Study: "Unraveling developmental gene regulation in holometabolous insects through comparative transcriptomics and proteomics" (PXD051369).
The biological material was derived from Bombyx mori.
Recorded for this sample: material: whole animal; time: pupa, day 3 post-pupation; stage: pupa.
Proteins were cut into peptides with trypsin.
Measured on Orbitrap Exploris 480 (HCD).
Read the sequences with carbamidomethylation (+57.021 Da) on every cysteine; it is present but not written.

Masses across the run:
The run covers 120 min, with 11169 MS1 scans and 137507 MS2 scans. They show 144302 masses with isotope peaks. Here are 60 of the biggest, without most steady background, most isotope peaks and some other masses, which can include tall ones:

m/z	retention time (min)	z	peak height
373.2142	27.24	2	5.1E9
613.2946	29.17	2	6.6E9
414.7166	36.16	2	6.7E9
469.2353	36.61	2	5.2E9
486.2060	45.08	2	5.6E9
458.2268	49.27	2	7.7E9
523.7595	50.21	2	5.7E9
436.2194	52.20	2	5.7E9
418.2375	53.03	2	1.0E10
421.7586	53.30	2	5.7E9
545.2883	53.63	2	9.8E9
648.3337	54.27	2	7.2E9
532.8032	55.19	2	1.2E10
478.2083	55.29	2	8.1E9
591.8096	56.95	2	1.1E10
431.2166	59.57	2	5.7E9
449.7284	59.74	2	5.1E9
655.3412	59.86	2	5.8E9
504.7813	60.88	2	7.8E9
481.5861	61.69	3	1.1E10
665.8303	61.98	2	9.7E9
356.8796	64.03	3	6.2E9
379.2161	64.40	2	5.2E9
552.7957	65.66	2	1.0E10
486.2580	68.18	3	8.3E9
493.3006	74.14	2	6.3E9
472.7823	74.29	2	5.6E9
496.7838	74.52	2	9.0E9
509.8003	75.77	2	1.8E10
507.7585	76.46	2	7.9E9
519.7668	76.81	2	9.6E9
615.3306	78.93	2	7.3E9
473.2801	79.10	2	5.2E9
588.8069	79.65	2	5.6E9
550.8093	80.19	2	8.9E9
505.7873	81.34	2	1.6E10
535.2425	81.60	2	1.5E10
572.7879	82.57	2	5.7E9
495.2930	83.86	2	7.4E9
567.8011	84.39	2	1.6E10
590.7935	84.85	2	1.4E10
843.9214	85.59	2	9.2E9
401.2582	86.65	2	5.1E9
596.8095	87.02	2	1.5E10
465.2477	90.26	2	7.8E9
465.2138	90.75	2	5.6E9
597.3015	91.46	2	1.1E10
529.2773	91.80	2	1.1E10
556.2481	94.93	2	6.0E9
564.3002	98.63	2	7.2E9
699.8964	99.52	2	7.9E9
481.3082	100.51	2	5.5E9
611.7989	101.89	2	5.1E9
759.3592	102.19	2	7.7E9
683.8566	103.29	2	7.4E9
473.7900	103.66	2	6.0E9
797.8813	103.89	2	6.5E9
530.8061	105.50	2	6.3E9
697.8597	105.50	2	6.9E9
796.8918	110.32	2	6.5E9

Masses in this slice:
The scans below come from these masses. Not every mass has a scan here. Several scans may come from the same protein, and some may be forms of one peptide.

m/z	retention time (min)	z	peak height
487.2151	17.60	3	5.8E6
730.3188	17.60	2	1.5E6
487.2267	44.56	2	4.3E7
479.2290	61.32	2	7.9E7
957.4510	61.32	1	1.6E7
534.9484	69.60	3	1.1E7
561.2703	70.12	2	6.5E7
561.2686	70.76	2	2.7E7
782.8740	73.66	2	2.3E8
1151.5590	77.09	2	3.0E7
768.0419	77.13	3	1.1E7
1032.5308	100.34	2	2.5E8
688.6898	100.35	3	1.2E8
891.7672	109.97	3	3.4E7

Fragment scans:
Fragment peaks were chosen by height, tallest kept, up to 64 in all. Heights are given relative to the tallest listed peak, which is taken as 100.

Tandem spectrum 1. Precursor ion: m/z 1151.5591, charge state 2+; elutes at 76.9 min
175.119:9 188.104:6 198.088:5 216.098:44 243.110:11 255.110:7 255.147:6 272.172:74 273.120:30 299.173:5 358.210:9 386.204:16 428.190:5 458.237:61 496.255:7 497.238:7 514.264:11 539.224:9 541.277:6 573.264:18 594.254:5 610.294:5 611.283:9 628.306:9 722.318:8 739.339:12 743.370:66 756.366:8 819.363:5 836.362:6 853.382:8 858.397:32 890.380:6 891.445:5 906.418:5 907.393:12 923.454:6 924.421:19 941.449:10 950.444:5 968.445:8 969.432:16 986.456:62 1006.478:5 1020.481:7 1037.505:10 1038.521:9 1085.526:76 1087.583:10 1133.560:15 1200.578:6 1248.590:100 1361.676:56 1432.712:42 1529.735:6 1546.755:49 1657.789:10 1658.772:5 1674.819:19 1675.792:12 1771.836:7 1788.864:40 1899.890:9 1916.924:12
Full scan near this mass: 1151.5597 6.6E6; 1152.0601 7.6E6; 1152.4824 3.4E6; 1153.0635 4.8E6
Proposed sequence: NTGLQNQNALYVQDGLDGEPR, probability 99%
Source protein: Prolyl endopeptidase (A0A8R2LWT0)
Ion assignments: 175.12 is y1, 188.10 is a2, 198.09 is b2-H2O, 216.10 is b2, 243.11 is int. QN, 255.11 is b3-H2O, 255.15 is y2-NH3, 272.17 is y2, 273.12 is b3, 299.17 is int. GLQ, 358.21 is a4, 386.20 is b4, 428.19 is int. NQNA, 458.24 is y4, 496.26 is b5-H2O, 497.24 is b5-NH3, 514.26 is b5, 573.26 is y5, 610.29 is b6-H2O, 611.28 is b6-NH3, 628.31 is b6, 739.34 is b7-NH3, 743.37 is y7, 756.37 is b7, 853.38 is b8-NH3, 858.40 is y8, 924.42 is b9-NH3, 941.45 is b9, 950.44 is y17-NH3 2+, 968.45 is y9-H2O, 969.43 is y9-NH3, 986.46 is y9, 1037.51 is b10-NH3, 1085.53 is y10, 1200.58 is b11-NH3, 1248.59 is y11, 1361.68 is y12, 1432.71 is y13, 1529.74 is y14-NH3, 1546.76 is y14, 1657.79 is y15-NH3, 1674.82 is y15, 1771.84 is y16-NH3, 1788.86 is y16, 1899.89 is y17-NH3, 1916.92 is y17

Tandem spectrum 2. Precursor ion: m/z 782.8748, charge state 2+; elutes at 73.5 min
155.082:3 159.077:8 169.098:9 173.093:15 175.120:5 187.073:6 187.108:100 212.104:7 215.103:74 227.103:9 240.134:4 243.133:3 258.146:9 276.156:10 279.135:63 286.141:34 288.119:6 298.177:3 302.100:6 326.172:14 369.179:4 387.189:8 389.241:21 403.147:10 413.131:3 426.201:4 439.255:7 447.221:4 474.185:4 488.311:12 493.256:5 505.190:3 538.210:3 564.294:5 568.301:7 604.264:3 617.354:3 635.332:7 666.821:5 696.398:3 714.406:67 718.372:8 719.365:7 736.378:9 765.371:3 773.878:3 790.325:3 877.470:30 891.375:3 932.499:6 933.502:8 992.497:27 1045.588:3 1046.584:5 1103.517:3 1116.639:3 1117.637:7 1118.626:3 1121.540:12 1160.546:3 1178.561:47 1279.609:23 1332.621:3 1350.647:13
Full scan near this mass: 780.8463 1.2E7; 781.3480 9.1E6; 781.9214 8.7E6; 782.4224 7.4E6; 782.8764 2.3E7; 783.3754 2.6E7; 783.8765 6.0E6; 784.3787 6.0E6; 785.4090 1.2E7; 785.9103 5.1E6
Proposed sequence: DVATGEDYPEVLEK, probability 99%
Source protein: Prolyl endopeptidase (A0A8R2LWT0)
Ion assignments: 155.08 is int. AT-H2O, 159.08 is int. TG, 173.09 is int. AT, 187.07 is int. GE, 187.11 is a2, 215.10 is b2, 227.10 is int. PE, 243.13 is int. LE, 258.15 is a3, 276.16 is y2, 286.14 is b3, 288.12 is int. TGE, 302.10 is int. GED, 326.17 is int. PEV, 369.18 is b4-H2O, 387.19 is b4, 389.24 is y3, 403.15 is int. TGED, 426.20 is b5-H2O, 439.26 is int. PEVL, 488.31 is y4, 568.30 is int. PEVLE, 617.35 is y5, 666.82 is y12-H2O 2+, 696.40 is y6-H2O, 714.41 is y6, 877.47 is y7, 992.50 is y8, 1121.54 is y9, 1160.55 is y10-H2O, 1178.56 is y10, 1279.61 is y11, 1350.65 is y12

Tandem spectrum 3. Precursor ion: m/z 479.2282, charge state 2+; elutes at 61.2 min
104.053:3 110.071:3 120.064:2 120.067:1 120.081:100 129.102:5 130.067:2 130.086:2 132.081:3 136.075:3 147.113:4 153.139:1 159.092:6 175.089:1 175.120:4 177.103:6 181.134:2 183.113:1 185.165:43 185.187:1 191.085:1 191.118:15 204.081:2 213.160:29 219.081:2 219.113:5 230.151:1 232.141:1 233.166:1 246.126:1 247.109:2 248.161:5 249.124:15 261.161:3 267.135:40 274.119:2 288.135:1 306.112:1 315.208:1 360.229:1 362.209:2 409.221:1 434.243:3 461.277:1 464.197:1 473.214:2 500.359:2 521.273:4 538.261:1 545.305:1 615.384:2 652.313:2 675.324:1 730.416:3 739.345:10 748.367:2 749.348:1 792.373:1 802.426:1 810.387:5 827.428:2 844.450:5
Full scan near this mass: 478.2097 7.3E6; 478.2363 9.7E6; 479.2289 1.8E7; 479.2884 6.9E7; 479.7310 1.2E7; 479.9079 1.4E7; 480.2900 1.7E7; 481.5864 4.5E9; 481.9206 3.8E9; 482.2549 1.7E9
Proposed sequence: FASMSWTK, probability 99%
Source protein: Prolyl endopeptidase (A0A8R2LWT0)
Ion assignments: 104.05 is immonium M, 120.08 is immonium F, 129.10 is y1-H2O, 130.09 is y1-NH3, 147.11 is y1, 159.09 is immonium W, 191.09 is int. SM-CO, 191.12 is a2, 219.08 is int. SM, 219.11 is b2, 230.15 is y2-H2O, 246.13 is int. SW-CO, 248.16 is y2, 274.12 is int. SW, 288.14 is b3-H2O, 306.11 is int. SMS, 434.24 is y3, 521.27 is y4, 652.31 is y5, 739.35 is y6, 792.37 is y7-H2O, 810.39 is y7
Probably co-isolated: INDDLVIR (2+, m/z 479.27): 175.12 is y1, 500.36 is y4, 615.38 is y5, 730.42 is y6, 844.45 is y7

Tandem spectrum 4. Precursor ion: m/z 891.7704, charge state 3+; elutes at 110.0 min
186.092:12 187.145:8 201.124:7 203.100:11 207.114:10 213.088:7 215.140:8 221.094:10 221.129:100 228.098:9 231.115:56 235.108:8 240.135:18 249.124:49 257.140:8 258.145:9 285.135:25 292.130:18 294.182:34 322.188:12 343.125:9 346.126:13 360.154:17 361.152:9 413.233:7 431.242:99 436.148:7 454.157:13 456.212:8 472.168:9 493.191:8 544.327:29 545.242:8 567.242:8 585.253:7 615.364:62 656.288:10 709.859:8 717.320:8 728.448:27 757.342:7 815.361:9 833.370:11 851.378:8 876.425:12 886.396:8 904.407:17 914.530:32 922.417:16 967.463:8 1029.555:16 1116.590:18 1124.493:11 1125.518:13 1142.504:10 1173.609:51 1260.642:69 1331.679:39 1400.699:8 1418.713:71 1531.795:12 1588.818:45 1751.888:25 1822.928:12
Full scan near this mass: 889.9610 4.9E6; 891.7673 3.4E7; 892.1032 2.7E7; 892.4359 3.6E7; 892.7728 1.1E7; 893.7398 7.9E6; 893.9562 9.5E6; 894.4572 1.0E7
Proposed sequence: FTEDGSTLAYGLSASGSDWIAIHFK, probability 99%
Source protein: Prolyl endopeptidase (A0A8R2LWT0)
Ion assignments: 187.15 is int. TL-CO, 201.12 is int. LS, 207.11 is int. AY-CO, 215.14 is int. TL, 221.09 is int. YG, 221.13 is a2, 231.12 is b2-H2O, 235.11 is int. AY, 240.14 is int. GLS-H2O, 249.12 is b2, 257.14 is int. HF-CO, 258.15 is int. GLS, 285.14 is int. HF, 292.13 is int. AYG, 294.18 is y2, 322.19 is int. AIH, 346.13 is int. TED, 360.15 is b3-H2O, 413.23 is y3-H2O, 431.24 is y3, 493.19 is b4, 544.33 is y4, 615.36 is y5, 709.86 is y13 2+, 728.45 is y6, 833.37 is b8-H2O, 851.38 is b8, 904.41 is b9-H2O, 914.53 is y7, 922.42 is b9, 1029.56 is y8, 1116.59 is y9, 1124.49 is b11-H2O, 1142.50 is b11, 1173.61 is y10, 1260.64 is y11, 1331.68 is y12, 1400.70 is y13-H2O, 1418.71 is y13, 1531.80 is y14, 1588.82 is y15, 1751.89 is y16, 1822.93 is y17

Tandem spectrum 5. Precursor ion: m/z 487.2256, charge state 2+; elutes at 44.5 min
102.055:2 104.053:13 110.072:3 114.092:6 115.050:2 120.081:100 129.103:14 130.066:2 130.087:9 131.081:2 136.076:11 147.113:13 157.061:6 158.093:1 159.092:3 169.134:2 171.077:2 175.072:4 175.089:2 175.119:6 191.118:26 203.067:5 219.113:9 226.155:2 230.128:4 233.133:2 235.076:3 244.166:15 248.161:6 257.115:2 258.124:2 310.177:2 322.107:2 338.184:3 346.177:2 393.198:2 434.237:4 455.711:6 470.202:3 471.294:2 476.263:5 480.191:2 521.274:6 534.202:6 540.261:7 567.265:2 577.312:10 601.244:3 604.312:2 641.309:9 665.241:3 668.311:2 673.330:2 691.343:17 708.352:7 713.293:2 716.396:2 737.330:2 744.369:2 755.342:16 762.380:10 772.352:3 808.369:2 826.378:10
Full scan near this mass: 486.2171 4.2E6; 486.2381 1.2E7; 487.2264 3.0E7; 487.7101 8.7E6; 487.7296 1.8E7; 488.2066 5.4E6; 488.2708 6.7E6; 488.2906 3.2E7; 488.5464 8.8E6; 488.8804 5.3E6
Compared with scan 3, this peptide measures about 15.99 Da heavier. Shared peaks include that scan's b2, y1, y2, y3 and y4. Shifted by that mass: that scan's y5 to 668.31, y6 to 755.34, y7 to 826.38.
Proposed sequence: FASM(+15.99)SWTK, probability 99%
Source protein: Prolyl endopeptidase (A0A8R2LWT0)
Ion assignments: 104.05 is immonium M, 120.08 is immonium F, 129.10 is y1-H2O, 130.09 is y1-NH3, 147.11 is y1, 159.09 is immonium W, 191.12 is a2, 219.11 is b2, 235.08 is int. SM(+15.99), 248.16 is y2, 322.11 is int. SM(+15.99)S, 434.24 is y3, 521.27 is y4, 604.31 is y5-CH4SO, 668.31 is y5, 691.34 is y6-CH4SO, 737.33 is y6-H2O, 755.34 is y6, 762.38 is y7-CH4SO, 808.37 is y7-H2O, 826.38 is y7

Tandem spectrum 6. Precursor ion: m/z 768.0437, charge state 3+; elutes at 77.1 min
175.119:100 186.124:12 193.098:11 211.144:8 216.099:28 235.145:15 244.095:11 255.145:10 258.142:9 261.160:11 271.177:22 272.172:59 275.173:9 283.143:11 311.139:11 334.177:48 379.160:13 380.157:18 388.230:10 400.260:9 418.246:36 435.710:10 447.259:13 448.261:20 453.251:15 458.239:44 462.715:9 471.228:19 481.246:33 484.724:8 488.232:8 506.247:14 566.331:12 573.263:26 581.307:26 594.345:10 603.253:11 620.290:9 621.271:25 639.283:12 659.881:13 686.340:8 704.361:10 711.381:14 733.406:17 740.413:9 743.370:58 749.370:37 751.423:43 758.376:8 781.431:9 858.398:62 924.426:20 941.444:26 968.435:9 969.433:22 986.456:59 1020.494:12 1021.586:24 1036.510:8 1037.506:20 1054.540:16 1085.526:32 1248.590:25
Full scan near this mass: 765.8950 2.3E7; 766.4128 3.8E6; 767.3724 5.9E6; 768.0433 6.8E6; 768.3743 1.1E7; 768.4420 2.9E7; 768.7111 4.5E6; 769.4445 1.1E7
Same neutral mass as scan 1, in a different charge state and at about the same time. The peaks in common include that scan's y2, y4, y5, y7, y8, y9, y10 and y11.
Proposed sequence: NTGLQNQNALYVQDGLDGEPR, probability 99%
Source protein: Prolyl endopeptidase (A0A8R2LWT0)
Ion assignments: 175.12 is y1, 216.10 is b2, 244.10 is int. QD, 255.15 is y2-NH3, 272.17 is y2, 447.26 is int. ALYV, 458.24 is y4, 484.72 is y9-H2O 2+, 573.26 is y5, 743.37 is y7, 858.40 is y8, 924.43 is b9-NH3, 941.44 is b9, 969.43 is y9-NH3, 986.46 is y9, 1036.51 is b10-H2O, 1037.51 is b10-NH3, 1054.54 is b10, 1085.53 is y10, 1248.59 is y11

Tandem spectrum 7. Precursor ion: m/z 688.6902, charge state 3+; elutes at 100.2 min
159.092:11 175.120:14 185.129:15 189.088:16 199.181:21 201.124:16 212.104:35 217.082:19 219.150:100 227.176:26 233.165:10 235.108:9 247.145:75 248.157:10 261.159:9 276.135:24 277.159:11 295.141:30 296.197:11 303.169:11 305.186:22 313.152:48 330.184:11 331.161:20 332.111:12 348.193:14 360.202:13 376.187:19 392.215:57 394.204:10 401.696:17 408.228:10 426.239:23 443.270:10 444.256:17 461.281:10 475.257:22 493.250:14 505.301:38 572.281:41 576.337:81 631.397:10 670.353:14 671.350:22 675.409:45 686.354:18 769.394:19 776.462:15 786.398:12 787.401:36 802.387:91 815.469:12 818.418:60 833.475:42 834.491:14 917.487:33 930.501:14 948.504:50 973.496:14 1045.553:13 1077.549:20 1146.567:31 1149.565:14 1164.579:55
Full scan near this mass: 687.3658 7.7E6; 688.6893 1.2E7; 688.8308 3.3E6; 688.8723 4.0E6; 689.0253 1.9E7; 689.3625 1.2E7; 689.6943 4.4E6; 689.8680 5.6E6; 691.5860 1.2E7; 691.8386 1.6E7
Proposed sequence: VFLDPNTLSEDGTVALSGTK, probability 99%
Source protein: Prolyl endopeptidase (A0A8R2LWT0)
Ion assignments: 185.13 is int. AL, 189.09 is int. SE-CO, 201.12 is int. LS, 212.10 is int. PN, 217.08 is int. SE, 219.15 is a2, 233.17 is int. FL-CO, 247.15 is b2, 261.16 is int. FL, 295.14 is int. PNT-H2O, 305.19 is y3, 313.15 is int. PNT, 332.11 is int. SED, 376.19 is int. FLD, 392.22 is y4, 426.24 is int. PNTL, 475.26 is b4, 505.30 is y5, 576.34 is y6, 675.41 is y7, 686.35 is b6, 769.39 is b7-H2O, 776.46 is y8, 786.40 is y16-H2O 2+, 787.40 is b7, 815.47 is y9-H2O, 833.48 is y9, 930.50 is y10-H2O, 948.50 is y10, 1077.55 is y11, 1146.57 is y12-H2O, 1164.58 is y12

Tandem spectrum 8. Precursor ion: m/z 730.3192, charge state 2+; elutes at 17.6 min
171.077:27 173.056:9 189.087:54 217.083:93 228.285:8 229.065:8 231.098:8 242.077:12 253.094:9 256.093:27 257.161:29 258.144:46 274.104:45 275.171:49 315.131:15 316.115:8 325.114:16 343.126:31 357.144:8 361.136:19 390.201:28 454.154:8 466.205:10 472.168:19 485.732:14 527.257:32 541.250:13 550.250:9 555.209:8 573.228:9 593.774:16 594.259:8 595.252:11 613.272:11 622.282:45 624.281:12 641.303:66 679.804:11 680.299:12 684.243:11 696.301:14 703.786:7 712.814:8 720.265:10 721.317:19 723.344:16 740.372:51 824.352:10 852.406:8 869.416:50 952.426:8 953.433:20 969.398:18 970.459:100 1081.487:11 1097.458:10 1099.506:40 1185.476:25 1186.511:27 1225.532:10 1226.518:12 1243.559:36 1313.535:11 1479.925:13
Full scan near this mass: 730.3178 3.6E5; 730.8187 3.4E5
Proposed sequence: TDGSETEVNHDQK, probability 99%
Source protein: Prolyl endopeptidase (A0A8R2LWT0)
Ion assignments: 173.06 is int. DG, 189.09 is a2, 217.08 is b2, 231.10 is int. ET, 253.09 is int. HD, 256.09 is b3-H2O, 257.16 is y2-H2O, 258.14 is y2-NH3, 274.10 is b3, 275.17 is y2, 343.13 is b4-H2O, 361.14 is b4, 390.20 is y3, 466.21 is int. VNHD, 472.17 is b5-H2O, 485.73 is y8 2+, 527.26 is y4, 541.25 is y9-H2O 2+, 550.25 is y9 2+, 593.77 is y10 2+, 613.27 is y11-H2O 2+, 622.28 is y11 2+, 624.28 is y5-NH3, 641.30 is y5, 679.80 is y12 2+, 680.30 is y12 2+ isotope, 720.27 is b7, 721.32 is parent-H2O 2+, 723.34 is y6-NH3, 740.37 is y6, 869.42 is y7, 953.43 is y8-NH3, 970.46 is y8, 1081.49 is y9-H2O, 1099.51 is y9, 1185.48 is b11, 1225.53 is y11-H2O, 1226.52 is y11-NH3, 1243.56 is y11, 1313.54 is b12

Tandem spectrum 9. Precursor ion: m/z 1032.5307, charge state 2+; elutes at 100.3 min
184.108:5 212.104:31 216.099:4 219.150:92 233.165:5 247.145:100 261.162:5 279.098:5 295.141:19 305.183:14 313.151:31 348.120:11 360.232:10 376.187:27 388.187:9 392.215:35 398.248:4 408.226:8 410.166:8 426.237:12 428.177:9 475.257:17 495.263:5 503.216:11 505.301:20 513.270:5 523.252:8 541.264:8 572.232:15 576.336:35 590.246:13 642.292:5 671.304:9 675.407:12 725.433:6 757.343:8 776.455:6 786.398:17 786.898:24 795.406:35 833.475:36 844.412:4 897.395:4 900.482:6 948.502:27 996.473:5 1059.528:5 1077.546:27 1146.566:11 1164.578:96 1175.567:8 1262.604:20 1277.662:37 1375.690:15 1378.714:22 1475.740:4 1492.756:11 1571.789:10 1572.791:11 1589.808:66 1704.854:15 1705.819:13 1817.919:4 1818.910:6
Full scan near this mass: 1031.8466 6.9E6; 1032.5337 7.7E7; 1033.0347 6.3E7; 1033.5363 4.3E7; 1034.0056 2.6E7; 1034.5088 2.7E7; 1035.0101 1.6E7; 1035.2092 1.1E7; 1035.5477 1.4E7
The same neutral mass as scan 7, in a different charge state and at about the same time. Shared peaks include scan 7's y5, y6, y7, y8, y9, y10, y11 and y12.
Proposed sequence: VFLDPNTLSEDGTVALSGTK, probability 99%
Source protein: Prolyl endopeptidase (A0A8R2LWT0)
Ion assignments: 184.11 is int. PN-CO, 212.10 is int. PN, 216.10 is int. NT, 219.15 is a2, 233.17 is int. FL-CO, 247.15 is b2, 261.16 is int. FL, 295.14 is int. PNT-H2O, 305.18 is y3, 313.15 is int. PNT, 360.23 is b3, 376.19 is int. FLD, 392.22 is y4, 426.24 is int. PNTL, 428.18 is int. DPNT, 475.26 is b4, 505.30 is y5, 513.27 is int. PNTLS, 576.34 is y6, 675.41 is y7, 776.46 is y8, 786.40 is y16-H2O 2+, 786.90 is y16-NH3 2+, 795.41 is y16 2+, 833.48 is y9, 844.41 is y17-NH3 2+, 900.48 is b8, 948.50 is y10, 1059.53 is y11-H2O, 1077.55 is y11, 1146.57 is y12-H2O, 1164.58 is y12, 1277.66 is y13, 1378.71 is y14, 1475.74 is y15-NH3, 1492.76 is y15, 1571.79 is y16-H2O, 1572.79 is y16-NH3, 1589.81 is y16, 1817.92 is y18, 1818.91 is y18 isotope

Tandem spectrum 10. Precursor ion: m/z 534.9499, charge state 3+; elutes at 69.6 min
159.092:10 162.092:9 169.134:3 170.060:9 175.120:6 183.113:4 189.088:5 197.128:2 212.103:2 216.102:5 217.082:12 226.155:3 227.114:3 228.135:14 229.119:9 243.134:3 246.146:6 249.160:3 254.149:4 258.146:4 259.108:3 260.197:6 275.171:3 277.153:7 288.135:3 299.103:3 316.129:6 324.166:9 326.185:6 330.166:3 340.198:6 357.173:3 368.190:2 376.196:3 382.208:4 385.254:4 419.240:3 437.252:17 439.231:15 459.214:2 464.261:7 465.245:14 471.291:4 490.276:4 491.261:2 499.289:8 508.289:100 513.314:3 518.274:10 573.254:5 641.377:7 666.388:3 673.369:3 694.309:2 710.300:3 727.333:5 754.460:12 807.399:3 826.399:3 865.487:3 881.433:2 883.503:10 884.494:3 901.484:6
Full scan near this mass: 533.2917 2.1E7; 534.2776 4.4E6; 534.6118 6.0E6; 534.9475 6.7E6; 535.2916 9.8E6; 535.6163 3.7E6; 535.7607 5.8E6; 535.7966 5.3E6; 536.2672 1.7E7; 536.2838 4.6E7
Proposed sequence: (+42.01)-ITRPYLDACPVQK, probability 35% or other, probability 65%
Source protein: Prolyl endopeptidase (A0A8R2LWT0), if the peptide is right
Ion assignments: 258.15 is y2-NH3, 275.17 is y2, 385.25 is a3, 471.29 is y4, 673.37 is b5, 901.48 is b7

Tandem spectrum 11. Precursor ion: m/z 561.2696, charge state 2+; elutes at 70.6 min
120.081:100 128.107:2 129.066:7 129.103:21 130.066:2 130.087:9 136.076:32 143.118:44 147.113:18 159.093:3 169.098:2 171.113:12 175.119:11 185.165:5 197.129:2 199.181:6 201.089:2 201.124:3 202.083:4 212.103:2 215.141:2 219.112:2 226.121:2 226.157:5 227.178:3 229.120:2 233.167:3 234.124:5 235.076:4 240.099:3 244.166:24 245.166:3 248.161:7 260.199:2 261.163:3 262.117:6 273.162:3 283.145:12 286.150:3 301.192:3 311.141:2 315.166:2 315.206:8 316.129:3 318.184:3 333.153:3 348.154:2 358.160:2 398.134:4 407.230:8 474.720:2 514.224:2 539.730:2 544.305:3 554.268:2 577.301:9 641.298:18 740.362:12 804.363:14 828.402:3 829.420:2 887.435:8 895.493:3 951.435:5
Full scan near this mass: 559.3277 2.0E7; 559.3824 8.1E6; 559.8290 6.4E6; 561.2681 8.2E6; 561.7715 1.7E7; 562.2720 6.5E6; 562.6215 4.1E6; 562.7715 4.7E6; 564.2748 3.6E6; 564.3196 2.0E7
Proposed sequence: GLFYSM(+15.99)YPK, probability 99%
Source protein: Prolyl endopeptidase (A0A8R2LWT0)
Ion assignments: 120.08 is immonium F, 129.10 is y1-H2O, 130.09 is y1-NH3, 136.08 is immonium Y, 143.12 is a2, 147.11 is y1, 171.11 is b2, 226.16 is y2-H2O, 233.17 is int. LF-CO, 235.08 is int. SM(+15.99), 244.17 is y2, 245.17 is y2 isotope, 261.16 is int. LF, 283.15 is int. FY-CO, 311.14 is int. FY, 318.18 is b3, 407.23 is y3, 554.27 is y4, 577.30 is y5-CH4SO, 641.30 is y5, 740.36 is y6-CH4SO, 804.36 is y6, 887.44 is y7-CH4SO, 951.44 is y7

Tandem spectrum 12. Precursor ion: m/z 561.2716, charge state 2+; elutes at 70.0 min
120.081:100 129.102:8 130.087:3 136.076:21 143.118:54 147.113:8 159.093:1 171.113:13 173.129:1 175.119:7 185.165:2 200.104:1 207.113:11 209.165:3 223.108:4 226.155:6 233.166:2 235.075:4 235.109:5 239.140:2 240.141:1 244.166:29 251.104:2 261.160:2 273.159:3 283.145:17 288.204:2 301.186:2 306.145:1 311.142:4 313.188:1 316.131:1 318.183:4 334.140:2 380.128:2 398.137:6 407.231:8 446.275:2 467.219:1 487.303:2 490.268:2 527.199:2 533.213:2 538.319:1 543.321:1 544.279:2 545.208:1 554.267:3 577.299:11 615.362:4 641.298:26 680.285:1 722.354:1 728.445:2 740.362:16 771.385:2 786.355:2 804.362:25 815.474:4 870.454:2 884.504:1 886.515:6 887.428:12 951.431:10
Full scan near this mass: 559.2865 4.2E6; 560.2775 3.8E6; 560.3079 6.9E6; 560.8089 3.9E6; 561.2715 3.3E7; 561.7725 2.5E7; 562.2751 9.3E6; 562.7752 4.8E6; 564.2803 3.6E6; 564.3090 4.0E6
The same precursor as scan 11. Shared peaks include scan 11's b3, y1, y2, y3, y4, y5, y6 and y7.
Proposed sequence: GLFYSM(+15.99)YPK, probability 99%
Source protein: Prolyl endopeptidase (A0A8R2LWT0)
Ion assignments: 120.08 is immonium F, 129.10 is y1-H2O, 130.09 is y1-NH3, 136.08 is immonium Y, 143.12 is a2, 147.11 is y1, 171.11 is b2, 223.11 is int. YS-CO, 226.16 is y2-H2O, 233.17 is int. LF-CO, 235.08 is int. SM(+15.99), 244.17 is y2, 251.10 is int. YS, 261.16 is int. LF, 283.15 is int. FY-CO, 311.14 is int. FY, 318.18 is b3, 380.13 is int. YSM(+15.99)-H2O, 398.14 is int. YSM(+15.99), 407.23 is y3, 467.22 is y7-H2O 2+, 490.27 is y4-CH4SO, 545.21 is int. FYSM(+15.99), 554.27 is y4, 577.30 is y5-CH4SO, 641.30 is y5, 740.36 is y6-CH4SO, 786.36 is y6-H2O, 804.36 is y6, 887.43 is y7-CH4SO, 951.43 is y7

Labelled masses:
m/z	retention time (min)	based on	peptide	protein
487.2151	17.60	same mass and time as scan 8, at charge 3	TDGSETEVNHDQK	Prolyl endopeptidase (A0A8R2LWT0)
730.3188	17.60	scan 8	TDGSETEVNHDQK	Prolyl endopeptidase (A0A8R2LWT0)
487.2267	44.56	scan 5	FASM(+15.99)SWTK	Prolyl endopeptidase (A0A8R2LWT0)
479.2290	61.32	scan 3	FASMSWTK	Prolyl endopeptidase (A0A8R2LWT0)
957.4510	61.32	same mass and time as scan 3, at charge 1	FASMSWTK	Prolyl endopeptidase (A0A8R2LWT0)
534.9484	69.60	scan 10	(+42.01)-ITRPYLDACPVQK (only a guess)	Prolyl endopeptidase (A0A8R2LWT0), if the peptide is right
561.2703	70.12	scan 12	GLFYSM(+15.99)YPK	Prolyl endopeptidase (A0A8R2LWT0)
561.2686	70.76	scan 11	GLFYSM(+15.99)YPK	Prolyl endopeptidase (A0A8R2LWT0)
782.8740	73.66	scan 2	DVATGEDYPEVLEK	Prolyl endopeptidase (A0A8R2LWT0)
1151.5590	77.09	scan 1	NTGLQNQNALYVQDGLDGEPR	Prolyl endopeptidase (A0A8R2LWT0)
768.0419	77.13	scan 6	NTGLQNQNALYVQDGLDGEPR	Prolyl endopeptidase (A0A8R2LWT0)
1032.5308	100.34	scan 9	VFLDPNTLSEDGTVALSGTK	Prolyl endopeptidase (A0A8R2LWT0)
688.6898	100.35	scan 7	VFLDPNTLSEDGTVALSGTK	Prolyl endopeptidase (A0A8R2LWT0)
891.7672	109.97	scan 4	FTEDGSTLAYGLSASGSDWIAIHFK	Prolyl endopeptidase (A0A8R2LWT0)

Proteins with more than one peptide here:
- Scans 1, 2, 3, 4, 5, 6, 7, 8, 9, 11 and 12: 7 peptides of Prolyl endopeptidase (A0A8R2LWT0). These scans cover residues 149-228, 231-238, 242-250 and 255-267 of its 766 residues. Scan 10 may belong here too.